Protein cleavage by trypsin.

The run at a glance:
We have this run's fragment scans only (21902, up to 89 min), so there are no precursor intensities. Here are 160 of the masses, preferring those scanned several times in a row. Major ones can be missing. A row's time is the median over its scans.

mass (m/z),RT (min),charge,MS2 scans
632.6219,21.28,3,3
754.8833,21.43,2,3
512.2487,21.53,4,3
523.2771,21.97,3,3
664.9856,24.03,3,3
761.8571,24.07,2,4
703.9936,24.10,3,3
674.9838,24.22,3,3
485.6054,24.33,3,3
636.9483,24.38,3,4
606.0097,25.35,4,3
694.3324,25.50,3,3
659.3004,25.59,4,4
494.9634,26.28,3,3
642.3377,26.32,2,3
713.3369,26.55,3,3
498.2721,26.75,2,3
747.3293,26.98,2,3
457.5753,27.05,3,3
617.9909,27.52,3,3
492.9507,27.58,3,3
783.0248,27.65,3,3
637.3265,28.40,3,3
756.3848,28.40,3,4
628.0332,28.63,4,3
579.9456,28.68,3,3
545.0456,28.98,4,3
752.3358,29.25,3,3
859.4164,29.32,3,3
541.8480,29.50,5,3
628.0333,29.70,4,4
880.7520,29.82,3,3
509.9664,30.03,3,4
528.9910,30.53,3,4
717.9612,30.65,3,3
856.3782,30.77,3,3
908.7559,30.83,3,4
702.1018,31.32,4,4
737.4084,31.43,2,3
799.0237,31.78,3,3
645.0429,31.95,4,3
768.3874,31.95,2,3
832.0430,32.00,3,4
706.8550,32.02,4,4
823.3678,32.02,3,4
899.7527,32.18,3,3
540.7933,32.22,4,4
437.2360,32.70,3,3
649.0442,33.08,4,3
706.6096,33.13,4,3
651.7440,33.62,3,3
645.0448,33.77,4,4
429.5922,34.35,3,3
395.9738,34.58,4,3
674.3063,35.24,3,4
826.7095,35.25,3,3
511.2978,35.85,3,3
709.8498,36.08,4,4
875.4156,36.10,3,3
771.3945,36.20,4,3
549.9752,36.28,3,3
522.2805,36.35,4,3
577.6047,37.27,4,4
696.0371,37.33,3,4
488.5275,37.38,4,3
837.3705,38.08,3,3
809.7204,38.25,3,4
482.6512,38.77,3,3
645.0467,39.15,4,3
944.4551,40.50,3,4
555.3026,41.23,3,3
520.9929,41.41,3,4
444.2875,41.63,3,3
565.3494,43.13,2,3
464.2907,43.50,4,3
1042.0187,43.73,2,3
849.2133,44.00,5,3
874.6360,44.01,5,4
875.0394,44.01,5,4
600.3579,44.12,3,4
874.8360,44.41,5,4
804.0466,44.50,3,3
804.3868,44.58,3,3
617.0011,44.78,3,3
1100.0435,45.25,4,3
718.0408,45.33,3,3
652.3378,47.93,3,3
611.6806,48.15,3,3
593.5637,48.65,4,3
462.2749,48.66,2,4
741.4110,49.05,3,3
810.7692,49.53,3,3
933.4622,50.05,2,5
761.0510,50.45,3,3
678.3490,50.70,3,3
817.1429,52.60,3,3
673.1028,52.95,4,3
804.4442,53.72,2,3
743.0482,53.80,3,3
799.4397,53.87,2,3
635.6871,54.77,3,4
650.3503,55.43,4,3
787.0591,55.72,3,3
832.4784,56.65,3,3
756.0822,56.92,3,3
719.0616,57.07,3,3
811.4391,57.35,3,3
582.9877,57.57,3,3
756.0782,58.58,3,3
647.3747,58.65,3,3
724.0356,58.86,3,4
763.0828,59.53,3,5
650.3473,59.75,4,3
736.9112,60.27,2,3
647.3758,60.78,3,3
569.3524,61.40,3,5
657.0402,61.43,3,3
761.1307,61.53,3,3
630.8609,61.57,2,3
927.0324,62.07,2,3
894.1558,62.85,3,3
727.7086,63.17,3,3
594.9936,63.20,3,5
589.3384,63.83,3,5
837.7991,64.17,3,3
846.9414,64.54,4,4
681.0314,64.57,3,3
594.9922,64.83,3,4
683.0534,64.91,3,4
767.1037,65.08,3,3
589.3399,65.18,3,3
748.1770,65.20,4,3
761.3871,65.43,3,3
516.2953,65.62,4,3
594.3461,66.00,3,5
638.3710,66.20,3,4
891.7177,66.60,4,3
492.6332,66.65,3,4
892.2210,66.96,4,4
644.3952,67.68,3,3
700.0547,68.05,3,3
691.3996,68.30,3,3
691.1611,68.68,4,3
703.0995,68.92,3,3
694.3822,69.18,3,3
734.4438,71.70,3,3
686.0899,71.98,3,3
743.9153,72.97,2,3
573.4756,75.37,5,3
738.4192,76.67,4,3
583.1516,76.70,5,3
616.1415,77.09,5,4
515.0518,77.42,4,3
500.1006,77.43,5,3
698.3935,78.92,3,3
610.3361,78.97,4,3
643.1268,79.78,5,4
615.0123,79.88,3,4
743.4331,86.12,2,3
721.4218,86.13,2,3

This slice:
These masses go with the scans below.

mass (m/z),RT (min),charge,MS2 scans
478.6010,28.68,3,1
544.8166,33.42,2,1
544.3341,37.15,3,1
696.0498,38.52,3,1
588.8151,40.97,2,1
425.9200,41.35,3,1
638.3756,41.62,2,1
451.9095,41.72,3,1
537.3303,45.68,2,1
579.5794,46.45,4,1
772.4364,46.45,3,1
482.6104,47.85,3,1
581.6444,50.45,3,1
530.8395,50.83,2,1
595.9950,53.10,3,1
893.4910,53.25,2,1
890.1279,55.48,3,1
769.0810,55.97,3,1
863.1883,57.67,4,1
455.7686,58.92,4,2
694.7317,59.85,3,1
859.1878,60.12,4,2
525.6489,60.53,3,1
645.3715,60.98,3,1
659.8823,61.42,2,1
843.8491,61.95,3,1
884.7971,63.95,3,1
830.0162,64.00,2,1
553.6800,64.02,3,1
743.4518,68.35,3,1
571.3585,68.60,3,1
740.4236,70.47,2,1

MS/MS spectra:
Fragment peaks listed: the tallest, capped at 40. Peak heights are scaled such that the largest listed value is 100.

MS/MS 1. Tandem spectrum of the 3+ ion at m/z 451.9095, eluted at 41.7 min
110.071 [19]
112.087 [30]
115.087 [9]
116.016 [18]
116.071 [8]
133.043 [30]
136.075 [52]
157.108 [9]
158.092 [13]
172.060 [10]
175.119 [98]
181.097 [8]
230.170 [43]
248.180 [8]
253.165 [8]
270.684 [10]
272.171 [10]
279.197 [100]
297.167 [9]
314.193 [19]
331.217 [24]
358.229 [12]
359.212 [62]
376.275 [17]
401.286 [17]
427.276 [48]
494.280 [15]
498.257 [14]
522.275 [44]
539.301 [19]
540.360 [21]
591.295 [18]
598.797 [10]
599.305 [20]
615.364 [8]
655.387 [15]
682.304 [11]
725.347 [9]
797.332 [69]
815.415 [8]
Proposed sequence: (+229.16)-EYC(+57.02)DLLRR [99%]
Fragment ions:
| m/z | ion |
|---|---|
| 112.087 | imm. R-NH3 |
| 133.043 | imm. C(cam) |
| 136.075 | imm. Y |
| 157.108 | y(1)-H2O |
| 158.092 | y(1)-NH3 |
| 175.119 | y(1) |
| 230.170 | intact tag |
| 270.684 | y(4)-NH3++ |
| 279.197 | y(4)++ |
| 314.193 | y(2)-NH3 |
| 331.217 | y(2) |
| 359.212 | b(1) |
| 427.276 | y(3)-NH3 |
| 494.280 | a(2) |
| 498.257 | y(7)++ |
| 522.275 | b(2) |
| 540.360 | y(4)-NH3 |
| 655.387 | y(5)-NH3 |
| 682.304 | b(3) |
| 797.332 | b(4) |
| 815.415 | y(6)-NH3 |

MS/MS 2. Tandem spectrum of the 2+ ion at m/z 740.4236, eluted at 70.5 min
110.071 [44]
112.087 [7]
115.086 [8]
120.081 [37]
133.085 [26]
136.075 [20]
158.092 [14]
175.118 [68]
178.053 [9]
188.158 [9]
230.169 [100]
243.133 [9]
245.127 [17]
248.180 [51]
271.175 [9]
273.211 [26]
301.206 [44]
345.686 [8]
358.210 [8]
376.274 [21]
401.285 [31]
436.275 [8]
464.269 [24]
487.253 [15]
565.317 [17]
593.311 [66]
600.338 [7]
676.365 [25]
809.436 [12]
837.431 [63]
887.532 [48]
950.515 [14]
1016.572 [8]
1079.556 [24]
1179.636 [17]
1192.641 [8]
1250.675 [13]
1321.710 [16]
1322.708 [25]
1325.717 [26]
Proposed sequence: (+229.16)-AYEPFIELLR [99%]
Fragment ions:
| m/z | ion |
|---|---|
| 112.087 | imm. R-NH3 |
| 120.081 | imm. F |
| 136.075 | imm. Y |
| 158.092 | y(1)-NH3 |
| 175.118 | y(1) |
| 230.169 | intact tag |
| 243.133 | int. IE |
| 245.127 | int. PF |
| 271.175 | y(2)-NH3 |
| 273.211 | a(1) |
| 301.206 | b(1) |
| 358.210 | int. PFI |
| 401.285 | y(3) |
| 436.275 | a(2) |
| 464.269 | b(2) |
| 487.253 | int. EPFI |
| 565.317 | a(3) |
| 593.311 | b(3) |
| 600.338 | int. PFIEL |
| 809.436 | a(5) |
| 837.431 | b(5) |
| 887.532 | y(7) |
| 950.515 | b(6) |
| 1016.572 | y(8) |
| 1079.556 | b(7) |
| 1179.636 | y(9) |
| 1192.641 | b(8) |

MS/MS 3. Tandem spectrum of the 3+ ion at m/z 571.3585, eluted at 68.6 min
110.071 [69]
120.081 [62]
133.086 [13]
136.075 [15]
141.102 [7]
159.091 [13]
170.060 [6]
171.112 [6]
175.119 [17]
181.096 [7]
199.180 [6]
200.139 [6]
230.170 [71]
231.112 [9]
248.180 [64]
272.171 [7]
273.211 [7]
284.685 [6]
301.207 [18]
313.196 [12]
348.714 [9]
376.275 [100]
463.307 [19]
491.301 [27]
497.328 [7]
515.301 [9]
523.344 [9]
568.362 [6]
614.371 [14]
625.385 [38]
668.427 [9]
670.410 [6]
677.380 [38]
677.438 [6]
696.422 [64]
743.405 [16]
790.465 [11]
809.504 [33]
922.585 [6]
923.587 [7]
Proposed sequence: (+229.16)-APVAGALLIWDK(+229.16) [90%]
Fragment ions:
| m/z | ion |
|---|---|
| 159.091 | imm. W |
| 171.112 | int. VA |
| 230.170 | intact tag |
| 273.211 | a(1) |
| 301.207 | b(1) |
| 376.275 | y(1) |
| 491.301 | y(2) |
| 497.328 | b(3) |
| 568.362 | b(4) |
| 625.385 | b(5) |
| 668.427 | a(6) |
| 677.380 | y(3) |
| 696.422 | b(6) |
| 790.465 | y(4) |
| 809.504 | b(7) |
| 922.585 | b(8) |
| 923.587 | b(8) iso1 |

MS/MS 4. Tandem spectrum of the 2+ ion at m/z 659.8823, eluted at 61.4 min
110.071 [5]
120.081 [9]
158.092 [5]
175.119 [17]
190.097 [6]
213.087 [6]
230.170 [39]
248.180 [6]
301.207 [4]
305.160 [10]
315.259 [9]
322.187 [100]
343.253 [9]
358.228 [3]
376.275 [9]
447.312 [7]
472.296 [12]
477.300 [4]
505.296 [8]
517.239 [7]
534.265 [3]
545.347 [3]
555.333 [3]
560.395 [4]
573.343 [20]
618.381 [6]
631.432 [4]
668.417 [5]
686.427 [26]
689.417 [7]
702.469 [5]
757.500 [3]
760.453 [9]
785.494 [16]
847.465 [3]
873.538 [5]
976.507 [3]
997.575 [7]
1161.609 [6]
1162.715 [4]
Proposed sequence: (+229.16)-IETLVPDFR [99%]
Fragment ions:
| m/z | ion |
|---|---|
| 120.081 | imm. F |
| 158.092 | y(1)-NH3 |
| 175.119 | y(1) |
| 213.087 | int. PD |
| 230.170 | intact tag |
| 305.160 | y(2)-NH3 |
| 315.259 | a(1) |
| 322.187 | y(2) |
| 343.253 | b(1) |
| 472.296 | b(2) |
| 517.239 | y(4)-NH3 |
| 534.265 | y(4) |
| 545.347 | a(3) |
| 555.333 | b(3)-H2O |
| 573.343 | b(3) |
| 668.417 | b(4)-H2O |
| 686.427 | b(4) |
| 757.500 | a(5) |
| 785.494 | b(5) |
| 847.465 | y(7) |
| 976.507 | y(8) |
| 997.575 | b(7) |
Another precursor seems to contribute: (+229.16)-AGFLAAIAK(+229.16) (2+), giving b(2) 358.228, y(1) 376.275, y(2) 447.312, b(3) 505.296, y(3) 560.395, b(4) 618.381, y(4) 631.432, b(5) 689.417, y(5) 702.469, b(6) 760.453, b(7) 873.538

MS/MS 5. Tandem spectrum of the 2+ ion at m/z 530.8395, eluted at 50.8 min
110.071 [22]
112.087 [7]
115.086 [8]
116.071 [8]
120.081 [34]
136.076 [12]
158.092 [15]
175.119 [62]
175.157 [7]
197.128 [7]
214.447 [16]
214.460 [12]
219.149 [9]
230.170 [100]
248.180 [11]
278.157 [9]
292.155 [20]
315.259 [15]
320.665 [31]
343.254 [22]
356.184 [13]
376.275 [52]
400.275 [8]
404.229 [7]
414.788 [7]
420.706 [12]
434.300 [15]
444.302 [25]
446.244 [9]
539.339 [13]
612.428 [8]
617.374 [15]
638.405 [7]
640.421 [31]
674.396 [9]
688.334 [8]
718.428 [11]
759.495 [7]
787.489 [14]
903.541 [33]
Proposed sequence: (+229.16)-ITPVFVR [95%]
Fragment ions:
| m/z | ion |
|---|---|
| 112.087 | imm. R-NH3 |
| 120.081 | imm. F |
| 158.092 | y(1)-NH3 |
| 175.119 | y(1) |
| 230.170 | intact tag |
| 315.259 | a(1) |
| 343.254 | b(1) |
| 404.229 | y(3)-NH3 |
| 444.302 | b(2) |
| 612.428 | a(4) |
| 617.374 | y(5) |
| 640.421 | b(4) |
| 718.428 | y(6) |
| 759.495 | a(5) |
| 787.489 | b(5) |

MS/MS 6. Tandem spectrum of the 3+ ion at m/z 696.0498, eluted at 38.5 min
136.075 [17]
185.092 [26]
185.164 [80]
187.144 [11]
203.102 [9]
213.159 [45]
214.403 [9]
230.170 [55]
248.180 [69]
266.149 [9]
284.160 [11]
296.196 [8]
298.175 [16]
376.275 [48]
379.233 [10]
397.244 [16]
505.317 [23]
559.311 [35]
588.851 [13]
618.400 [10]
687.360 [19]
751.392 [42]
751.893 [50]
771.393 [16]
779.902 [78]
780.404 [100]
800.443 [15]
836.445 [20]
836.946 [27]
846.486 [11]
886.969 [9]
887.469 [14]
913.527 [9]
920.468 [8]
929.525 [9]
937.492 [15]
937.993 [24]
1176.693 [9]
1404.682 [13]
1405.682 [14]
Proposed sequence: IVTTLGPATDRDNNLEK(+229.16) [99%]
Fragment ions:
| m/z | ion |
|---|---|
| 185.092 | int. TT-H2O |
| 185.164 | a(2) |
| 203.102 | int. TT |
| 213.159 | b(2) |
| 230.170 | intact tag |
| 296.196 | b(3)-H2O |
| 376.275 | y(1) |
| 397.244 | b(4)-H2O |
| 505.317 | y(2) |
| 559.311 | y(7)++ |
| 618.400 | y(3) |
| 751.392 | y(11)++ |
| 751.893 | y(11)++ iso1 |
| 771.393 | y(12)-NH3++ |
| 779.902 | y(12)++ |
| 780.404 | y(12)++ iso1 |
| 836.445 | y(13)++ |
| 836.946 | y(13)++ iso1 |
| 846.486 | y(5) |
| 886.969 | y(14)++ |
| 887.469 | y(14)++ iso1 |
| 937.492 | y(15)++ |
| 937.993 | y(15)++ iso1 |

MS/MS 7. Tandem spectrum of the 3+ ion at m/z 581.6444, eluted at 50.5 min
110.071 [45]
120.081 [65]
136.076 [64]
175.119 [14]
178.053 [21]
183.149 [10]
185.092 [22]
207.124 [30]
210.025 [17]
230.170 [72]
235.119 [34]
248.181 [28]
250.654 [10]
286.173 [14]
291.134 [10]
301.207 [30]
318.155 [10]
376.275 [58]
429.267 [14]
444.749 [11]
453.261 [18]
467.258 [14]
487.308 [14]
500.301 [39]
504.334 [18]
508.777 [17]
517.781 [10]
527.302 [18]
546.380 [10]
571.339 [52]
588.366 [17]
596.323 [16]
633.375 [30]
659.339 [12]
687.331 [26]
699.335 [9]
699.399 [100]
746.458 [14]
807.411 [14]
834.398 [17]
Proposed sequence: (+229.16)-APEC(+57.02)FYIEQK(+229.16) [99%]
Fragment ions:
| m/z | ion |
|---|---|
| 120.081 | imm. F |
| 136.076 | imm. Y |
| 230.170 | intact tag |
| 301.207 | b(1) |
| 376.275 | y(1) |
| 487.308 | y(2)-NH3 |
| 504.334 | y(2) |
| 527.302 | b(3) |
| 633.375 | y(3) |
| 659.339 | a(4) |
| 687.331 | b(4) |
| 746.458 | y(4) |
| 834.398 | b(5) |

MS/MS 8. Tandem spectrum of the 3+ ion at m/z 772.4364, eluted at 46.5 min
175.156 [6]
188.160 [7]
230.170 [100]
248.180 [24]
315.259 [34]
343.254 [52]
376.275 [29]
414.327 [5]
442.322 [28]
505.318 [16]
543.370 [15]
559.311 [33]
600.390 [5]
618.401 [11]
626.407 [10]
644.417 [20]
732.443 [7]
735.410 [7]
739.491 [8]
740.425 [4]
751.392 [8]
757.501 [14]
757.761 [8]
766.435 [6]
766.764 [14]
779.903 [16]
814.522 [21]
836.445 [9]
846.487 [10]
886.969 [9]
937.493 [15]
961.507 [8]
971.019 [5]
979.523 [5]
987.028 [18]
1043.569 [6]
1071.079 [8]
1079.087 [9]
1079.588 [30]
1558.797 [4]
Against scan 6, this peptide measures about 229.16 Da heavier. The peaks in common include scan 6's y(3), y(5), y(7)++, y(11)++, y(12)++, y(13)++, y(14)++ and y(15)++. Shifted by that mass: scan 6's b(2) to 442.322.
Proposed sequence: (+229.16)-IVTTLGPATDRDNNLEK(+229.16) [99%]
Fragment ions:
| m/z | ion |
|---|---|
| 230.170 | intact tag |
| 315.259 | a(1) |
| 343.254 | b(1) |
| 376.275 | y(1) |
| 414.327 | a(2) |
| 442.322 | b(2) |
| 505.318 | y(2) |
| 543.370 | b(3) |
| 559.311 | y(7)++ |
| 600.390 | y(3)-H2O |
| 618.401 | y(3) |
| 626.407 | b(4)-H2O |
| 644.417 | b(4) |
| 732.443 | y(4) |
| 735.410 | b(12)++ |
| 739.491 | b(5)-H2O |
| 751.392 | y(11)++ |
| 757.501 | b(5) |
| 766.435 | precursor-H2O+++ |
| 766.764 | precursor-NH3+++ |
| 779.903 | y(12)++ |
| 814.522 | b(6) |
| 836.445 | y(13)++ |
| 846.487 | y(5) |
| 886.969 | y(14)++ |
| 937.493 | y(15)++ |
| 961.507 | y(6) |
| 987.028 | y(16)++ |
| 1558.797 | y(12) |

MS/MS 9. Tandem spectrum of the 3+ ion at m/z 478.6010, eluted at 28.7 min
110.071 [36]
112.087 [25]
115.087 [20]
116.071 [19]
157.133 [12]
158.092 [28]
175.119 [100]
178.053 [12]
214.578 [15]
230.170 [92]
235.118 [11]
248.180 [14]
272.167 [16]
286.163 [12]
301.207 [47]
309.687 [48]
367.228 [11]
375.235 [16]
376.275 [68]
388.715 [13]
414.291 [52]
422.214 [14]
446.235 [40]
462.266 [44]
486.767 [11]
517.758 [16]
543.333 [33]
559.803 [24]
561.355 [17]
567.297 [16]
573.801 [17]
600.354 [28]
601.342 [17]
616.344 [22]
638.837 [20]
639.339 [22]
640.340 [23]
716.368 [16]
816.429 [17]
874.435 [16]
Proposed sequence: (+229.16)-AIEGTDRSSLR [99%]
Fragment ions:
| m/z | ion |
|---|---|
| 112.087 | imm. R-NH3 |
| 158.092 | y(1)-NH3 |
| 175.119 | y(1) |
| 230.170 | intact tag |
| 301.207 | b(1) |
| 309.687 | y(5)++ |
| 375.235 | y(3) |
| 414.291 | b(2) |
| 446.235 | y(8)++ |
| 462.266 | y(4) |
| 486.767 | b(7)++ |
| 543.333 | b(3) |
| 567.297 | y(10)++ |
| 573.801 | b(9)++ |
| 600.354 | b(4) |
| 601.342 | y(5)-NH3 |
| 716.368 | y(6)-NH3 |
| 816.429 | b(6) |
| 874.435 | y(8)-NH3 |

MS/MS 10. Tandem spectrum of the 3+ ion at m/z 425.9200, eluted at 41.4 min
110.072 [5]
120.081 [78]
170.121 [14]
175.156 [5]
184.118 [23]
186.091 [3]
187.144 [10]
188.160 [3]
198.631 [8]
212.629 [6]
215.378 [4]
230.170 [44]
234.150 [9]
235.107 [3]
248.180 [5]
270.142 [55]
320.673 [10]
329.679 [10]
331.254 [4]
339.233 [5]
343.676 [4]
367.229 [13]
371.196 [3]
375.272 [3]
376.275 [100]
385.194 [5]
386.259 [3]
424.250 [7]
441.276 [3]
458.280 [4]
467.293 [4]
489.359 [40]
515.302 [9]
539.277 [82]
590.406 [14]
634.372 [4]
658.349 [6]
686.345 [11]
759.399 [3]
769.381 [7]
Proposed sequence: (+229.16)-HGDFTIK(+229.16) [99%]
Fragment ions:
| m/z | ion |
|---|---|
| 110.072 | imm. H |
| 120.081 | imm. F |
| 184.118 | b(1)++ |
| 212.629 | b(2)++ |
| 230.170 | intact tag |
| 270.142 | b(3)++ |
| 339.233 | a(1) |
| 343.676 | b(4)++ |
| 367.229 | b(1) |
| 376.275 | y(1) |
| 385.194 | b(5)-H2O++ |
| 424.250 | b(2) |
| 489.359 | y(2) |
| 539.277 | b(3) |
| 590.406 | y(3) |
| 658.349 | a(4) |
| 686.345 | b(4) |
| 769.381 | b(5)-H2O |

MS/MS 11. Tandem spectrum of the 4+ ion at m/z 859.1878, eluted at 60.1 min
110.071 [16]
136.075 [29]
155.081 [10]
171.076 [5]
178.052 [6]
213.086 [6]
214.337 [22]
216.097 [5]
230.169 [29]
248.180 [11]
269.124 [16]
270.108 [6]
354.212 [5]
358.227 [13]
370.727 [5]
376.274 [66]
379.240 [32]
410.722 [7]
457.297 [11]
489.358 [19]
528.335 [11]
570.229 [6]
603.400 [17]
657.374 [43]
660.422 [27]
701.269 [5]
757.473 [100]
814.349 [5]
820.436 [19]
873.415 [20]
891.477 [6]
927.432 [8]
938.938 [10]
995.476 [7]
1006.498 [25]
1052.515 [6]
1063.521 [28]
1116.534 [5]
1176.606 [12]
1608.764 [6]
Proposed sequence: (+229.16)-QVAEYADGIGPDYHMLIEETSQPGNIK(+229.16) [99%]
Fragment ions:
| m/z | ion |
|---|---|
| 110.071 | imm. H |
| 136.075 | imm. Y |
| 155.081 | int. GP |
| 213.086 | int. PD |
| 216.097 | int. SQ |
| 230.169 | intact tag |
| 269.124 | int. PGN |
| 270.108 | int. GPD |
| 358.227 | b(1) |
| 370.727 | y(5)-NH3++ |
| 376.274 | y(1) |
| 379.240 | y(5)++ |
| 457.297 | b(2) |
| 489.358 | y(2) |
| 528.335 | b(3) |
| 603.400 | y(3) |
| 657.374 | b(4) |
| 660.422 | y(4) |
| 757.473 | y(5) |
| 820.436 | b(5) |
| 873.415 | b(14)++ |
| 891.477 | b(6) |
| 938.938 | b(15)++ |
| 995.476 | b(16)++ |
| 1006.498 | b(7) |
| 1063.521 | b(8) |
| 1116.534 | b(18)++ |
| 1176.606 | b(9) |
| 1608.764 | b(13) |

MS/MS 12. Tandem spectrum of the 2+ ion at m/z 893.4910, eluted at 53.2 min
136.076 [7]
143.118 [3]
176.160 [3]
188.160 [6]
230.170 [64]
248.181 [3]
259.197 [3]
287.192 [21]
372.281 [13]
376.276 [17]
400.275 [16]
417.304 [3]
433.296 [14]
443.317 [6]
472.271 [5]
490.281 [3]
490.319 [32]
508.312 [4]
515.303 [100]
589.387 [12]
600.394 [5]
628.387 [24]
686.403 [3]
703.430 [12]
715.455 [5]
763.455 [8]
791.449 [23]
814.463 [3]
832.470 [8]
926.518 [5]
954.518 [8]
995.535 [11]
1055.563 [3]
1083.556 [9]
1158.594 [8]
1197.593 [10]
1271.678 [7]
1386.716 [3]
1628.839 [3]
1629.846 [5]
Proposed sequence: (+229.16)-GIDIYYENVGGK(+229.16) [99%]
Fragment ions:
| m/z | ion |
|---|---|
| 136.076 | imm. Y |
| 230.170 | intact tag |
| 259.197 | a(1) |
| 287.192 | b(1) |
| 372.281 | a(2) |
| 376.276 | y(1) |
| 400.275 | b(2) |
| 433.296 | y(2) |
| 490.319 | y(3) |
| 515.303 | b(3) |
| 589.387 | y(4) |
| 600.394 | a(4) |
| 628.387 | b(4) |
| 686.403 | y(5)-NH3 |
| 703.430 | y(5) |
| 763.455 | a(5) |
| 791.449 | b(5) |
| 814.463 | y(6)-H2O |
| 832.470 | y(6) |
| 926.518 | a(6) |
| 954.518 | b(6) |
| 995.535 | y(7) |
| 1055.563 | a(7) |
| 1083.556 | b(7) |
| 1158.594 | y(8) |
| 1197.593 | b(8) |
| 1271.678 | y(9) |
| 1386.716 | y(10) |

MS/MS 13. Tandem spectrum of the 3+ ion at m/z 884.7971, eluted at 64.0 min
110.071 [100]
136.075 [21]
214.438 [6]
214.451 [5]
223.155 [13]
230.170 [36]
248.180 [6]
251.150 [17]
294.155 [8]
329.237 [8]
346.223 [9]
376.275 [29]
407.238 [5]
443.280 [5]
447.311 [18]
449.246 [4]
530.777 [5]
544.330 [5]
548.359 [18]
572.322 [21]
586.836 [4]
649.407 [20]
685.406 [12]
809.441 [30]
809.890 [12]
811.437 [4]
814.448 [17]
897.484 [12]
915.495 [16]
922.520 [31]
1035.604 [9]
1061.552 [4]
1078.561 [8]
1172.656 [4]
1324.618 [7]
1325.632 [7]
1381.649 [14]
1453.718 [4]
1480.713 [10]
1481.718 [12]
Proposed sequence: (+229.16)-VNEIETYMDGVHLIC(+57.02)TTAK(+229.16) [99%]
Fragment ions:
| m/z | ion |
|---|---|
| 110.071 | imm. H |
| 136.075 | imm. Y |
| 223.155 | int. HL-CO |
| 230.170 | intact tag |
| 251.150 | int. HL |
| 294.155 | int. GVH |
| 329.237 | b(1) |
| 376.275 | y(1) |
| 407.238 | int. GVHL |
| 443.280 | b(2) |
| 447.311 | y(2) |
| 544.330 | a(3) |
| 548.359 | y(3) |
| 572.322 | b(3) |
| 586.836 | y(8)++ |
| 649.407 | y(4) |
| 685.406 | b(4) |
| 809.441 | y(5) |
| 814.448 | b(5) |
| 897.484 | b(6)-H2O |
| 915.495 | b(6) |
| 922.520 | y(6) |
| 1035.604 | y(7) |
| 1078.561 | b(7) |
| 1172.656 | y(8) |
| 1324.618 | b(9) |
| 1325.632 | b(9) iso1 |
| 1381.649 | b(10) |
| 1480.713 | b(11) |
| 1481.718 | b(11) iso1 |

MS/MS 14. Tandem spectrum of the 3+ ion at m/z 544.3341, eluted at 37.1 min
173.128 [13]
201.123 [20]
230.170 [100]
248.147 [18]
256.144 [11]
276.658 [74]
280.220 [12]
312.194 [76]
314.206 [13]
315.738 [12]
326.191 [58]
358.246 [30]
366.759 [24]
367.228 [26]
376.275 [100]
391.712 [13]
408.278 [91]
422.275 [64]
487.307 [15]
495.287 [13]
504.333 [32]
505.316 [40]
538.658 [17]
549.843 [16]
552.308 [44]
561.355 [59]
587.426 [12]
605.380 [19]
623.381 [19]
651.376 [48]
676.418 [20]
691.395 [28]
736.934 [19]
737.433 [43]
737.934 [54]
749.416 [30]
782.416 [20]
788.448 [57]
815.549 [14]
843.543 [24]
Proposed sequence: (+229.16)-K(+229.16)AGQPWEK(+229.16) [99%]
Fragment ions:
| m/z | ion |
|---|---|
| 230.170 | intact tag |
| 358.246 | b(3)++ |
| 376.275 | y(1) |
| 422.275 | b(4)++ |
| 487.307 | y(2)-H2O |
| 505.316 | y(2) |
| 538.658 | precursor-NH3+++ |
| 587.426 | b(1) |
| 691.395 | y(3) |
| 788.448 | y(4) |
| 815.549 | a(4) |
| 843.543 | b(4) |

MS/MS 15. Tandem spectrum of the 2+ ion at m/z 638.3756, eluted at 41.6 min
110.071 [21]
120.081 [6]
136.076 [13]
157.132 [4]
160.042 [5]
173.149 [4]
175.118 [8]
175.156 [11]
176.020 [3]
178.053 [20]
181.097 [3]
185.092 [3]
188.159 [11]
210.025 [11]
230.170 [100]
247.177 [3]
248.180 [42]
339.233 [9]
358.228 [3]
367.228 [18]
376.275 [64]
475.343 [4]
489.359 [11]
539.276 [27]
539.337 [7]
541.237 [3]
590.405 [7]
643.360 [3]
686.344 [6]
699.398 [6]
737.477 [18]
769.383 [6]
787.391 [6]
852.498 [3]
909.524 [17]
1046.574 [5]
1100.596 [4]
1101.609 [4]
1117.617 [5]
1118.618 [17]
The same neutral mass as scan 10, in a different charge state and at about the same time. Shared peaks include that scan's b(1), b(3), b(4), y(1), y(2) and y(3).
Proposed sequence: (+229.16)-HGDFTIK(+229.16) [99%]
Fragment ions:
| m/z | ion |
|---|---|
| 110.071 | imm. H |
| 120.081 | imm. F |
| 230.170 | intact tag |
| 339.233 | a(1) |
| 367.228 | b(1) |
| 376.275 | y(1) |
| 489.359 | y(2) |
| 539.276 | b(3) |
| 590.405 | y(3) |
| 686.344 | b(4) |
| 737.477 | y(4) |
| 769.383 | b(5)-H2O |
| 787.391 | b(5) |
| 852.498 | y(5) |
| 909.524 | y(6) |

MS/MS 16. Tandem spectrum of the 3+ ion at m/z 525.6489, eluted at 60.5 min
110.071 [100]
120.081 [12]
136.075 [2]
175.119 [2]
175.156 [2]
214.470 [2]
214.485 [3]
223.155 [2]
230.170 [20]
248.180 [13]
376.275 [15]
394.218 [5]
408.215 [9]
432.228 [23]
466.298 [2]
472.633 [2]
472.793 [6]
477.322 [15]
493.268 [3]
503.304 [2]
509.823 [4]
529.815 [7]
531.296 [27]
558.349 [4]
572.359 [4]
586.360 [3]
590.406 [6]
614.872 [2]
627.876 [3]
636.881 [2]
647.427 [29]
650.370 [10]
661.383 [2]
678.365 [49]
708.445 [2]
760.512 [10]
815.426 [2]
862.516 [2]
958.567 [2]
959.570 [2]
Proposed sequence: (+229.16)-SDVFHLGLTK(+229.16) [99%]
Fragment ions:
| m/z | ion |
|---|---|
| 110.071 | imm. H |
| 120.081 | imm. F |
| 230.170 | intact tag |
| 376.275 | y(1) |
| 408.215 | b(5)++ |
| 432.228 | b(2) |
| 477.322 | y(2) |
| 493.268 | b(7)++ |
| 503.304 | a(3) |
| 531.296 | b(3) |
| 572.359 | y(8)++ |
| 590.406 | y(3) |
| 647.427 | y(4) |
| 650.370 | a(4) |
| 678.365 | b(4) |
| 760.512 | y(5) |
| 815.426 | b(5) |

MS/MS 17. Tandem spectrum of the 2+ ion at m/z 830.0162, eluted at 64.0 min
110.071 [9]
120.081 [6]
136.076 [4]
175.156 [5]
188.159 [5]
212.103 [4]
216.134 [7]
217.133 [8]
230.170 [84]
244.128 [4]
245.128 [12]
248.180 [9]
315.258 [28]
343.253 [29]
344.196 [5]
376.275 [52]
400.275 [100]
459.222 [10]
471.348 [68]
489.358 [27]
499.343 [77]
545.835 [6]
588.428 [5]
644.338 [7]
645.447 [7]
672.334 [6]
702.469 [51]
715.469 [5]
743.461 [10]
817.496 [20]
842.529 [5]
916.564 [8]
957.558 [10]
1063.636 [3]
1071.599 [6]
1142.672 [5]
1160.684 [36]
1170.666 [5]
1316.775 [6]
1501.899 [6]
Proposed sequence: (+229.16)-IGVPFVDGGVIK(+229.16) [99%]
Fragment ions:
| m/z | ion |
|---|---|
| 120.081 | imm. F |
| 217.133 | int. PF-CO |
| 230.170 | intact tag |
| 245.128 | int. PF |
| 315.258 | a(1) |
| 343.253 | b(1) |
| 344.196 | int. VPF |
| 376.275 | y(1) |
| 400.275 | b(2) |
| 459.222 | int. PFVD |
| 471.348 | a(3) |
| 489.358 | y(2) |
| 499.343 | b(3) |
| 588.428 | y(3) |
| 645.447 | y(4) |
| 702.469 | y(5) |
| 715.469 | a(5) |
| 743.461 | b(5) |
| 817.496 | y(6) |
| 842.529 | b(6) |
| 916.564 | y(7) |
| 957.558 | b(7) |
| 1063.636 | y(8) |
| 1071.599 | b(9) |
| 1142.672 | y(9)-H2O |
| 1160.684 | y(9) |
| 1170.666 | b(10) |
| 1316.775 | y(11) |

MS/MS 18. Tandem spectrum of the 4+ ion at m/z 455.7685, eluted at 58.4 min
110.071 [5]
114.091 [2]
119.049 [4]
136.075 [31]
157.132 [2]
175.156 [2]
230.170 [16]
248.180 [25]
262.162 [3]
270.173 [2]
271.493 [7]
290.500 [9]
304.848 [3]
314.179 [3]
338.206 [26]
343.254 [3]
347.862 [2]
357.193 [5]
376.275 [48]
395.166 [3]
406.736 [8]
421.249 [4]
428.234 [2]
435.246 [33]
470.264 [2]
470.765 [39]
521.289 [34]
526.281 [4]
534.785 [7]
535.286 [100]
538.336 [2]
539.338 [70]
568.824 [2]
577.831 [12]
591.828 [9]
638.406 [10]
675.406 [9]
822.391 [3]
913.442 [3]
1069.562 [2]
Proposed sequence: unidentified

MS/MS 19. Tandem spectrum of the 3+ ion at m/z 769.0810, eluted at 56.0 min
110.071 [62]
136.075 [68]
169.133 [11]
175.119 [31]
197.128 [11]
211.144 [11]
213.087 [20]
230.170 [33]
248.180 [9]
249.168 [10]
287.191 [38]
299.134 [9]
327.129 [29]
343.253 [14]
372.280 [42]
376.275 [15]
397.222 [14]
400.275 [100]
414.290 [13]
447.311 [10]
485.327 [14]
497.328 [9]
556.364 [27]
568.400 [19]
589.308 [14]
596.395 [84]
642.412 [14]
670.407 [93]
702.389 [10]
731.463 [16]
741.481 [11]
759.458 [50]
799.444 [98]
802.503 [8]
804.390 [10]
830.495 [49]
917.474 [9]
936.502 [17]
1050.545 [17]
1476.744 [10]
Proposed sequence: (+229.16)-GIPVYAPDNVNHPLWVER [99%]
Fragment ions:
| m/z | ion |
|---|---|
| 110.071 | imm. H |
| 136.075 | imm. Y |
| 169.133 | int. PV-CO |
| 175.119 | y(1) |
| 197.128 | int. PV |
| 211.144 | int. IP |
| 213.087 | int. PD |
| 230.170 | intact tag |
| 287.191 | b(1) |
| 327.129 | int. PDN |
| 372.280 | a(2) |
| 397.222 | int. PLW |
| 400.275 | b(2) |
| 497.328 | b(3) |
| 568.400 | a(4) |
| 589.308 | y(4) |
| 596.395 | b(4) |
| 702.389 | y(5) |
| 731.463 | a(5) |
| 759.458 | b(5) |
| 799.444 | y(6) |
| 802.503 | a(6) |
| 830.495 | b(6) |
| 936.502 | y(7) |
| 1050.545 | y(8) |

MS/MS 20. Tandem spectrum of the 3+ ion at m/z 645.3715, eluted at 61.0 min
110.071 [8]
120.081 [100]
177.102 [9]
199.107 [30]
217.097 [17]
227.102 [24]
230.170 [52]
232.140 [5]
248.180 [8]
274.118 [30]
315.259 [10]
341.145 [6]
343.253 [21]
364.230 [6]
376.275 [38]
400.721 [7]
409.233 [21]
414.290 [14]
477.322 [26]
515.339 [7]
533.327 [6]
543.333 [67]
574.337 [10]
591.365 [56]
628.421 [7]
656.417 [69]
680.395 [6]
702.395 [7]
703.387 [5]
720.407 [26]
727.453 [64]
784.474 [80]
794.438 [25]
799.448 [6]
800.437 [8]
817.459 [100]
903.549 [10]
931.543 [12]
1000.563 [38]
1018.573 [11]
Proposed sequence: (+229.16)-IAELAGFSVPENTK(+229.16) [99%]
Fragment ions:
| m/z | ion |
|---|---|
| 120.081 | imm. F |
| 199.107 | int. PE-CO |
| 227.102 | int. PE |
| 230.170 | intact tag |
| 315.259 | a(1) |
| 341.145 | int. PEN |
| 343.253 | b(1) |
| 376.275 | y(1) |
| 400.721 | y(5)-NH3++ |
| 409.233 | y(5)++ |
| 414.290 | b(2) |
| 477.322 | y(2) |
| 515.339 | a(3) |
| 543.333 | b(3) |
| 574.337 | y(3)-NH3 |
| 591.365 | y(3) |
| 628.421 | a(4) |
| 656.417 | b(4) |
| 702.395 | y(4)-H2O |
| 703.387 | y(4)-NH3 |
| 720.407 | y(4) |
| 727.453 | b(5) |
| 784.474 | b(6) |
| 799.448 | y(5)-H2O |
| 800.437 | y(5)-NH3 |
| 817.459 | y(5) |
| 903.549 | a(7) |
| 931.543 | b(7) |
| 1000.563 | b(8)-H2O |
| 1018.573 | b(8) |

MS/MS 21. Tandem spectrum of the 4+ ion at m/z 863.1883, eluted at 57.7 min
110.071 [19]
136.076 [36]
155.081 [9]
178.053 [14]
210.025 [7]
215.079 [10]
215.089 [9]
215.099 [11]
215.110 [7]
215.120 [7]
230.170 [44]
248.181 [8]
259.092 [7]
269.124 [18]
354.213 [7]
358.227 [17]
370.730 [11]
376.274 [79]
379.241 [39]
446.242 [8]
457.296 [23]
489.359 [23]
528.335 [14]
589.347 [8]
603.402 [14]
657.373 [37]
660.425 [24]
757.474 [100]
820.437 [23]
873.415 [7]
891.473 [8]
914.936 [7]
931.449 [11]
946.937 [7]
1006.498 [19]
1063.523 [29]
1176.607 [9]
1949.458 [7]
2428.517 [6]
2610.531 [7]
Against scan 11, the neutral mass is about 16.00 Da heavier. Recurring here: that scan's b(9), b(14)++, y(1), y(2), y(3), y(4), y(5) and y(5)++. Moved by the same mass, divided by the ion's charge: that scan's b(15)++ to 946.937.
Proposed sequence: (+229.16)-QVAEYADGIGPDYHM(+15.99)LIEETSQPGNIK(+229.16) [99%]
Fragment ions:
| m/z | ion |
|---|---|
| 110.071 | imm. H |
| 136.076 | imm. Y |
| 155.081 | int. GP |
| 230.170 | intact tag |
| 259.092 | int. EE |
| 269.124 | int. PGN |
| 358.227 | b(1) |
| 370.730 | y(5)-NH3++ |
| 376.274 | y(1) |
| 379.241 | y(5)++ |
| 457.296 | b(2) |
| 489.359 | y(2) |
| 528.335 | b(3) |
| 603.402 | y(3) |
| 657.373 | b(4) |
| 660.425 | y(4) |
| 757.474 | y(5) |
| 820.437 | b(5) |
| 873.415 | b(14)++ |
| 891.473 | b(6) |
| 946.937 | b(15)++ |
| 1006.498 | b(7) |
| 1063.523 | b(8) |
| 1176.607 | b(9) |

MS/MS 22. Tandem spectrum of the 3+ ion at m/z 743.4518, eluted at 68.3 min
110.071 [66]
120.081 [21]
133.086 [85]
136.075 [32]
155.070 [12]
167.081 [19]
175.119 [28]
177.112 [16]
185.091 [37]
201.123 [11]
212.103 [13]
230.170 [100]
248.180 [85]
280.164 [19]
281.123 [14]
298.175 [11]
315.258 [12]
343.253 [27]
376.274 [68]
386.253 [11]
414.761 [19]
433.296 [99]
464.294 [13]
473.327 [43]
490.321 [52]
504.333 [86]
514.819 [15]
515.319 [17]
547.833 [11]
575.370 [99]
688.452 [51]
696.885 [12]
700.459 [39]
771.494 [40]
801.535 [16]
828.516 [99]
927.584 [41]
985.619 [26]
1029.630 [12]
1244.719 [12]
Proposed sequence: (+229.16)-IFPLAGVTTNPSIIAAGK(+229.16) [99%]
Fragment ions:
| m/z | ion |
|---|---|
| 120.081 | imm. F |
| 167.081 | int. PS-H2O |
| 185.091 | int. PS |
| 201.123 | int. VT |
| 212.103 | int. NP |
| 230.170 | intact tag |
| 280.164 | int. PSI-H2O |
| 298.175 | int. PSI |
| 315.258 | a(1) |
| 343.253 | b(1) |
| 376.274 | y(1) |
| 433.296 | y(2) |
| 490.321 | b(2) |
| 504.333 | y(3) |
| 575.370 | y(4) |
| 688.452 | y(5) |
| 700.459 | b(4) |
| 771.494 | b(5) |
| 801.535 | y(6) |
| 828.516 | b(6) |
| 927.584 | b(7) |
| 985.619 | y(8) |

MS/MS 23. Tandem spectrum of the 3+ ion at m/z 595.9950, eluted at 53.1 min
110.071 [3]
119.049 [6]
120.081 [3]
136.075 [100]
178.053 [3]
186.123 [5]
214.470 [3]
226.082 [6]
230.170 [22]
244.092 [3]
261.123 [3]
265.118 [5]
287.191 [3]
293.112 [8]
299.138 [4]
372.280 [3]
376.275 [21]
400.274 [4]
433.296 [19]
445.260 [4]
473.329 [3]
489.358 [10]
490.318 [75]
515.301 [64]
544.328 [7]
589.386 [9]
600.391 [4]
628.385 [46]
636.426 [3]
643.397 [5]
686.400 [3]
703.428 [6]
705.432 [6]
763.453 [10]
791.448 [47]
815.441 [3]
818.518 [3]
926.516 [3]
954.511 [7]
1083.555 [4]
The same neutral mass as scan 12, in a different charge state and at about the same time. Shared peaks include that scan's b(5), b(6), b(7), y(1), y(2), y(3), y(4) and y(5).
Proposed sequence: (+229.16)-GIDIYYENVGGK(+229.16) [99%]
Fragment ions:
| m/z | ion |
|---|---|
| 136.075 | imm. Y |
| 226.082 | int. EN-H2O |
| 230.170 | intact tag |
| 244.092 | int. EN |
| 265.118 | int. YE-CO |
| 287.191 | b(1) |
| 293.112 | int. YE |
| 372.280 | a(2) |
| 376.275 | y(1) |
| 400.274 | b(2) |
| 433.296 | y(2) |
| 490.318 | y(3) |
| 515.301 | b(3) |
| 589.386 | y(4) |
| 600.391 | a(4) |
| 628.385 | b(4) |
| 686.400 | y(5)-NH3 |
| 703.428 | y(5) |
| 763.453 | a(5) |
| 791.448 | b(5) |
| 815.441 | y(6)-NH3 |
| 926.516 | a(6) |
| 954.511 | b(6) |
| 1083.555 | b(7) |

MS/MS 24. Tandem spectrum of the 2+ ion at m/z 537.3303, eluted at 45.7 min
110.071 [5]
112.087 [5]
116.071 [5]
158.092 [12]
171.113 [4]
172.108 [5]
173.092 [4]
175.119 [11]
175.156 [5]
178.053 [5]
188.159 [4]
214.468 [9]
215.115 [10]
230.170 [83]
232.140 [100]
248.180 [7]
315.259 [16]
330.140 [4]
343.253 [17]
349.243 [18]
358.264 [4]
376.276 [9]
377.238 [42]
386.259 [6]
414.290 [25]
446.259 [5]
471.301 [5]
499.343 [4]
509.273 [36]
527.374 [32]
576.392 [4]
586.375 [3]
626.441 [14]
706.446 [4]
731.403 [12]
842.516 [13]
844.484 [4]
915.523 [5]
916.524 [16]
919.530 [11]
Proposed sequence: (+229.16)-IALVTDGR [99%]
Fragment ions:
| m/z | ion |
|---|---|
| 112.087 | imm. R-NH3 |
| 158.092 | y(1)-NH3 |
| 175.119 | y(1) |
| 215.115 | y(2)-NH3 |
| 230.170 | intact tag |
| 232.140 | y(2) |
| 315.259 | a(1) |
| 330.140 | y(3)-NH3 |
| 343.253 | b(1) |
| 414.290 | b(2) |
| 527.374 | b(3) |
| 626.441 | b(4) |
| 731.403 | y(7) |
| 842.516 | b(6) |

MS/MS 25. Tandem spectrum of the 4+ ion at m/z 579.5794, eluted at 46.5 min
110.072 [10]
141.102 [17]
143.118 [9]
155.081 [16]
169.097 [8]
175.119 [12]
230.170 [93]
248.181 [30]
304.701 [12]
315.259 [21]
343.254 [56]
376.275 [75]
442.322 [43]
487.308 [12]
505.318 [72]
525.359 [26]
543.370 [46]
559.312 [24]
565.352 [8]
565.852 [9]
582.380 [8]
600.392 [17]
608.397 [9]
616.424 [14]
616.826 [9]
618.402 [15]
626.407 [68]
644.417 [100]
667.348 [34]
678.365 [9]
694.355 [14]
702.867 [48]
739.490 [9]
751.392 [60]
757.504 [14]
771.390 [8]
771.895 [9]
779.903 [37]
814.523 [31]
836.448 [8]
Same neutral mass as scan 8, in a different charge state and at about the same time. The peaks in common include scan 8's b(6), y(1), y(2), y(3), y(7)++, y(11)++, y(12)++ and y(13)++.
Proposed sequence: (+229.16)-IVTTLGPATDRDNNLEK(+229.16) [99%]
Fragment ions:
| m/z | ion |
|---|---|
| 141.102 | int. PA-CO |
| 155.081 | int. GP |
| 169.097 | int. PA |
| 230.170 | intact tag |
| 315.259 | a(1) |
| 343.254 | b(1) |
| 376.275 | y(1) |
| 442.322 | b(2) |
| 487.308 | y(2)-H2O |
| 505.318 | y(2) |
| 525.359 | b(3)-H2O |
| 543.370 | b(3) |
| 559.312 | y(7)++ |
| 600.392 | y(3)-H2O |
| 616.424 | a(4) |
| 616.826 | y(8)++ |
| 618.402 | y(3) |
| 626.407 | b(4)-H2O |
| 644.417 | b(4) |
| 667.348 | y(9)++ |
| 694.355 | y(10)-NH3++ |
| 702.867 | y(10)++ |
| 739.490 | b(5)-H2O |
| 751.392 | y(11)++ |
| 757.504 | b(5) |
| 771.390 | y(12)-NH3++ |
| 771.895 | y(12)-NH3++ iso1 |
| 779.903 | y(12)++ |
| 814.523 | b(6) |
| 836.448 | y(13)++ |

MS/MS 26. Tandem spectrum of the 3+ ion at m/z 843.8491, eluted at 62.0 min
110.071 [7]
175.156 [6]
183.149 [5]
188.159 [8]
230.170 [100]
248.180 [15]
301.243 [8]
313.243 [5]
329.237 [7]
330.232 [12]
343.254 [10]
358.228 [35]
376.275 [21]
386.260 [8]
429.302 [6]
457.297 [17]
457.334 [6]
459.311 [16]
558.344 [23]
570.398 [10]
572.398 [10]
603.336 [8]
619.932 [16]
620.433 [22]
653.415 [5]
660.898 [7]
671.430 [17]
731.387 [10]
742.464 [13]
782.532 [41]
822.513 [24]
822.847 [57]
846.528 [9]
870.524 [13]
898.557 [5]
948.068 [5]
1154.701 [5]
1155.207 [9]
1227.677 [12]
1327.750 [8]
Proposed sequence: (+229.16)-QVTIAQLEDVK(+229.16)PLLM(+15.99)K(+229.16) [99%]
Fragment ions:
| m/z | ion |
|---|---|
| 230.170 | intact tag |
| 330.232 | a(1) |
| 358.228 | b(1) |
| 376.275 | y(1) |
| 429.302 | a(2) |
| 457.297 | b(2) |
| 459.311 | y(2)-CH4SO |
| 558.344 | b(3) |
| 572.398 | y(3)-CH4SO |
| 653.415 | b(4)-H2O |
| 671.430 | b(4) |
| 742.464 | b(5) |
| 782.532 | y(5)-CH4SO |
| 822.513 | precursor-CH4SO+++ |
| 822.847 | precursor-CH4SO+++ iso1 |
| 846.528 | y(5) |
| 870.524 | b(6) |
| 1227.677 | b(9) |

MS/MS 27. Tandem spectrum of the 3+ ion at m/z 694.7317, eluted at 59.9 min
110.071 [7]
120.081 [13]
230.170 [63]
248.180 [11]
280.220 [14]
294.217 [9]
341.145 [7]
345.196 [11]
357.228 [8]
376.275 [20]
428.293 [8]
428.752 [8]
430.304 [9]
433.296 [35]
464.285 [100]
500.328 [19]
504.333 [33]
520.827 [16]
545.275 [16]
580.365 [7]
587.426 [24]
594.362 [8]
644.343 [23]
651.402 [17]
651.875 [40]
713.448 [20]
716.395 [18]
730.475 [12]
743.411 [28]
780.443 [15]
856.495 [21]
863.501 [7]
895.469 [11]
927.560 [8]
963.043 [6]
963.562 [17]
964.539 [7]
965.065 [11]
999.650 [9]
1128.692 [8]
Proposed sequence: (+229.16)-K(+229.16)PQDLFDEFAGK(+229.16) [99%]
Fragment ions:
| m/z | ion |
|---|---|
| 120.081 | imm. F |
| 230.170 | intact tag |
| 294.217 | b(1)++ |
| 341.145 | int. PQD |
| 376.275 | y(1) |
| 433.296 | y(2) |
| 464.285 | b(4)++ |
| 504.333 | y(3) |
| 520.827 | b(5)++ |
| 587.426 | b(1) |
| 594.362 | b(6)++ |
| 651.402 | y(4) |
| 651.875 | b(7)++ |
| 716.395 | b(8)++ |
| 780.443 | y(5) |
| 895.469 | y(6) |
| 927.560 | b(4) |
Another precursor seems to contribute: (+229.16)-DAEVVLVEGLVPTRK(+229.16) (3+), giving b(3) 545.275, b(4) 644.343, y(4) 730.475, b(5) 743.411, b(6) 856.495, y(7) 999.650, y(8) 1128.692

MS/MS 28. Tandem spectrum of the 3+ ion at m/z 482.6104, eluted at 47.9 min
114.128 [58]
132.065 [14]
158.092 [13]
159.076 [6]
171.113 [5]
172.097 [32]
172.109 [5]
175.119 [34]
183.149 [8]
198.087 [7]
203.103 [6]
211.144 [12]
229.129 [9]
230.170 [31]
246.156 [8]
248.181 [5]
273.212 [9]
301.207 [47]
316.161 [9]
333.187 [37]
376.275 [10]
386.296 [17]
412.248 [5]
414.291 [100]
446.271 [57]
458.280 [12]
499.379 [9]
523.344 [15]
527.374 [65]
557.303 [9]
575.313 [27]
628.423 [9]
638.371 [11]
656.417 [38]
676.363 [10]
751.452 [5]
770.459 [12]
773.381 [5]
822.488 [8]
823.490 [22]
Proposed sequence: (+229.16)-ALLENTELSAR [99%]
Fragment ions:
| m/z | ion |
|---|---|
| 158.092 | y(1)-NH3 |
| 159.076 | int. SA |
| 175.119 | y(1) |
| 229.129 | y(2)-NH3 |
| 230.170 | intact tag |
| 246.156 | y(2) |
| 273.212 | a(1) |
| 301.207 | b(1) |
| 316.161 | y(3)-NH3 |
| 333.187 | y(3) |
| 386.296 | a(2) |
| 414.291 | b(2) |
| 446.271 | y(4) |
| 499.379 | a(3) |
| 527.374 | b(3) |
| 557.303 | y(5)-H2O |
| 575.313 | y(5) |
| 628.423 | a(4) |
| 656.417 | b(4) |
| 676.363 | y(6) |
| 770.459 | b(5) |
| 773.381 | y(7)-NH3 |

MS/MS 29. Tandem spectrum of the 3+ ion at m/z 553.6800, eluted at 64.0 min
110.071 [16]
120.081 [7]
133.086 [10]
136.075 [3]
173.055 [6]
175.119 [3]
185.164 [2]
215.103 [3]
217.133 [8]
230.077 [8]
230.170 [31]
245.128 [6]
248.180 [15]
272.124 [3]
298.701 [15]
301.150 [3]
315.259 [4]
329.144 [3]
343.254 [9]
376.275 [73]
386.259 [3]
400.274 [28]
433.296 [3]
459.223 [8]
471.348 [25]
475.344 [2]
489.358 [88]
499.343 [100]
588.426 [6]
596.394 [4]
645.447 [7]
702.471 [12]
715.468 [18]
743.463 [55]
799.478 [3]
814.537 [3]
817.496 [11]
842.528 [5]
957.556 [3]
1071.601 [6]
The same neutral mass as scan 17, at another charge and at about the same time. The peaks in common include that scan's b(7), b(9), y(1), y(2), y(3), y(4), y(5) and y(6).
Proposed sequence: (+229.16)-IGVPFVDGGVIK(+229.16) [99%]
Fragment ions:
| m/z | ion |
|---|---|
| 120.081 | imm. F |
| 173.055 | int. DG |
| 215.103 | int. VD |
| 217.133 | int. PF-CO |
| 230.077 | int. DGG |
| 230.170 | intact tag |
| 245.128 | int. PF |
| 272.124 | int. VDG |
| 315.259 | a(1) |
| 329.144 | int. VDGG |
| 343.254 | b(1) |
| 376.275 | y(1) |
| 400.274 | b(2) |
| 459.223 | int. PFVD |
| 471.348 | a(3) |
| 489.358 | y(2) |
| 499.343 | b(3) |
| 588.426 | y(3) |
| 596.394 | b(4) |
| 645.447 | y(4) |
| 702.471 | y(5) |
| 715.468 | a(5) |
| 743.463 | b(5) |
| 799.478 | y(6)-H2O |
| 814.537 | a(6) |
| 817.496 | y(6) |
| 842.528 | b(6) |
| 957.556 | b(7) |
| 1071.601 | b(9) |

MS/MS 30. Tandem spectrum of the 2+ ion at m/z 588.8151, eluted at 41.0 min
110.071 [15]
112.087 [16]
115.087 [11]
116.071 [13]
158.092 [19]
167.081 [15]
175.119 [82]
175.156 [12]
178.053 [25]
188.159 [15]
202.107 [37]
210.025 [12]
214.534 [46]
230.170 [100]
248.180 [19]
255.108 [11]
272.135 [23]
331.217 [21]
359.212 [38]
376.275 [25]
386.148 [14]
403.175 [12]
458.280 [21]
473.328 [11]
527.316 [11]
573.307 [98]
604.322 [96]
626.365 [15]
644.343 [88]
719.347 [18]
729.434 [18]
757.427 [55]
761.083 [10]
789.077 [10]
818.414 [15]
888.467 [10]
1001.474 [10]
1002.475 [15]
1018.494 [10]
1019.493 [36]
Proposed sequence: (+229.16)-EVDAIMNR [99%]
Fragment ions:
| m/z | ion |
|---|---|
| 112.087 | imm. R-NH3 |
| 158.092 | y(1)-NH3 |
| 175.119 | y(1) |
| 230.170 | intact tag |
| 272.135 | y(2)-NH3 |
| 331.217 | a(1) |
| 359.212 | b(1) |
| 403.175 | y(3)-NH3 |
| 458.280 | b(2) |
| 573.307 | b(3) |
| 604.322 | y(5) |
| 644.343 | b(4) |
| 719.347 | y(6) |
| 729.434 | a(5) |
| 757.427 | b(5) |
| 818.414 | y(7) |
| 888.467 | b(6) |

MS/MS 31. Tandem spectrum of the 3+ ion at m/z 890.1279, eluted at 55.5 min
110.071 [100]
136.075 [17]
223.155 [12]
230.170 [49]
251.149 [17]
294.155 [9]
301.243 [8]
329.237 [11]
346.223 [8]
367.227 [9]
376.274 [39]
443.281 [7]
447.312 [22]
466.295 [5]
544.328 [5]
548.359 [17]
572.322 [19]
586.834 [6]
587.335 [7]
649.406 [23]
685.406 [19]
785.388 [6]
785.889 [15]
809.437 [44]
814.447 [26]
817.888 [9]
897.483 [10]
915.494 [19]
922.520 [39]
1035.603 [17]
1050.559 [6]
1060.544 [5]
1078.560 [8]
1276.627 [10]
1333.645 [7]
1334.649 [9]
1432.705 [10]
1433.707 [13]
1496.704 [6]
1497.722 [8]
Against scan 13, the neutral mass is about 15.99 Da heavier. Recurring here: scan 13's y(1), y(2), y(3), y(4), y(5), y(6), y(7) and y(8)++. Moved by the same mass: scan 13's b(11) to 1496.704.
Proposed sequence: (+229.16)-VNEIETYM(+15.99)DGVHLIC(+57.02)TTAK(+229.16) [99%]
Fragment ions:
| m/z | ion |
|---|---|
| 110.071 | imm. H |
| 136.075 | imm. Y |
| 223.155 | int. HL-CO |
| 230.170 | intact tag |
| 251.149 | int. HL |
| 294.155 | int. GVH |
| 301.243 | a(1) |
| 329.237 | b(1) |
| 376.274 | y(1) |
| 443.281 | b(2) |
| 447.312 | y(2) |
| 544.328 | a(3) |
| 548.359 | y(3) |
| 572.322 | b(3) |
| 586.834 | y(8)++ |
| 587.335 | y(8)++ iso1 |
| 649.406 | y(4) |
| 685.406 | b(4) |
| 809.437 | y(5) |
| 814.447 | b(5) |
| 897.483 | b(6)-H2O |
| 915.494 | b(6) |
| 922.520 | y(6) |
| 1035.603 | y(7) |
| 1050.559 | a(7) |
| 1060.544 | b(7)-H2O |
| 1078.560 | b(7) |
| 1276.627 | b(9)-CH4SO |
| 1333.645 | b(10)-CH4SO |
| 1334.649 | b(10)-CH4SO iso1 |
| 1432.705 | b(11)-CH4SO |
| 1433.707 | b(11)-CH4SO iso1 |
| 1496.704 | b(11) |

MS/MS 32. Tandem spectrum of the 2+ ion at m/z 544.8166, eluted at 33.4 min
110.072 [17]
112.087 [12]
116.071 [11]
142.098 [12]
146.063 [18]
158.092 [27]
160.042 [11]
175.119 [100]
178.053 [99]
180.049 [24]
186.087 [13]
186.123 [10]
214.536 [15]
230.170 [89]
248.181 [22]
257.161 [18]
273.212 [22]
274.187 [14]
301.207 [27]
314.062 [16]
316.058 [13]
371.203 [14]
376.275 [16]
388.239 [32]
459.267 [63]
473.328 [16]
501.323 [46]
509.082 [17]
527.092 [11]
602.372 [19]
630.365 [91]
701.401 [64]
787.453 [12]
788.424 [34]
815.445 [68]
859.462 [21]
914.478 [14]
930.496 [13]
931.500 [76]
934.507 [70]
Proposed sequence: (+229.16)-ASLEANVR [99%]
Fragment ions:
| m/z | ion |
|---|---|
| 112.087 | imm. R-NH3 |
| 158.092 | y(1)-NH3 |
| 175.119 | y(1) |
| 186.087 | int. AN |
| 230.170 | intact tag |
| 257.161 | y(2)-NH3 |
| 273.212 | a(1) |
| 274.187 | y(2) |
| 301.207 | b(1) |
| 371.203 | y(3)-NH3 |
| 388.239 | b(2) |
| 459.267 | y(4) |
| 473.328 | a(3) |
| 501.323 | b(3) |
| 602.372 | a(4) |
| 630.365 | b(4) |
| 701.401 | b(5) |
| 787.453 | a(6) |
| 788.424 | y(7) |
| 815.445 | b(6) |

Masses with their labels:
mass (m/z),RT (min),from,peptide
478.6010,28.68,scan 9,(+229.16)-AIEGTDRSSLR
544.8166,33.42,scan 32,(+229.16)-ASLEANVR
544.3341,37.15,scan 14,(+229.16)-K(+229.16)AGQPWEK(+229.16)
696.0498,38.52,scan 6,IVTTLGPATDRDNNLEK(+229.16)
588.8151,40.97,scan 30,(+229.16)-EVDAIMNR
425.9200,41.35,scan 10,(+229.16)-HGDFTIK(+229.16)
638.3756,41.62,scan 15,(+229.16)-HGDFTIK(+229.16)
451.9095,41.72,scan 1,(+229.16)-EYC(+57.02)DLLRR
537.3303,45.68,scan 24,(+229.16)-IALVTDGR
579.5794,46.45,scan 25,(+229.16)-IVTTLGPATDRDNNLEK(+229.16)
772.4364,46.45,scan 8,(+229.16)-IVTTLGPATDRDNNLEK(+229.16)
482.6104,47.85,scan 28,(+229.16)-ALLENTELSAR
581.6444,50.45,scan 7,(+229.16)-APEC(+57.02)FYIEQK(+229.16)
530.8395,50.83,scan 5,(+229.16)-ITPVFVR
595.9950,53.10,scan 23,(+229.16)-GIDIYYENVGGK(+229.16)
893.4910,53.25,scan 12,(+229.16)-GIDIYYENVGGK(+229.16)
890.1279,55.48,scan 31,(+229.16)-VNEIETYM(+15.99)DGVHLIC(+57.02)TTAK(+229.16)
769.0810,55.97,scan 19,(+229.16)-GIPVYAPDNVNHPLWVER
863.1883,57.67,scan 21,(+229.16)-QVAEYADGIGPDYHM(+15.99)LIEETSQPGNIK(+229.16)
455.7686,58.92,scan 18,unassigned
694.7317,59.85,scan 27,(+229.16)-K(+229.16)PQDLFDEFAGK(+229.16)
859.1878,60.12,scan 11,(+229.16)-QVAEYADGIGPDYHMLIEETSQPGNIK(+229.16)
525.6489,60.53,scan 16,(+229.16)-SDVFHLGLTK(+229.16)
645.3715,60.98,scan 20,(+229.16)-IAELAGFSVPENTK(+229.16)
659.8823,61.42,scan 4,(+229.16)-IETLVPDFR
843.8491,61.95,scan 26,(+229.16)-QVTIAQLEDVK(+229.16)PLLM(+15.99)K(+229.16)
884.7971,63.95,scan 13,(+229.16)-VNEIETYMDGVHLIC(+57.02)TTAK(+229.16)
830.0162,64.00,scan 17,(+229.16)-IGVPFVDGGVIK(+229.16)
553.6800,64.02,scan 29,(+229.16)-IGVPFVDGGVIK(+229.16)
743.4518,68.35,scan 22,(+229.16)-IFPLAGVTTNPSIIAAGK(+229.16)
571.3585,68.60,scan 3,(+229.16)-APVAGALLIWDK(+229.16)
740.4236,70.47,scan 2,(+229.16)-AYEPFIELLR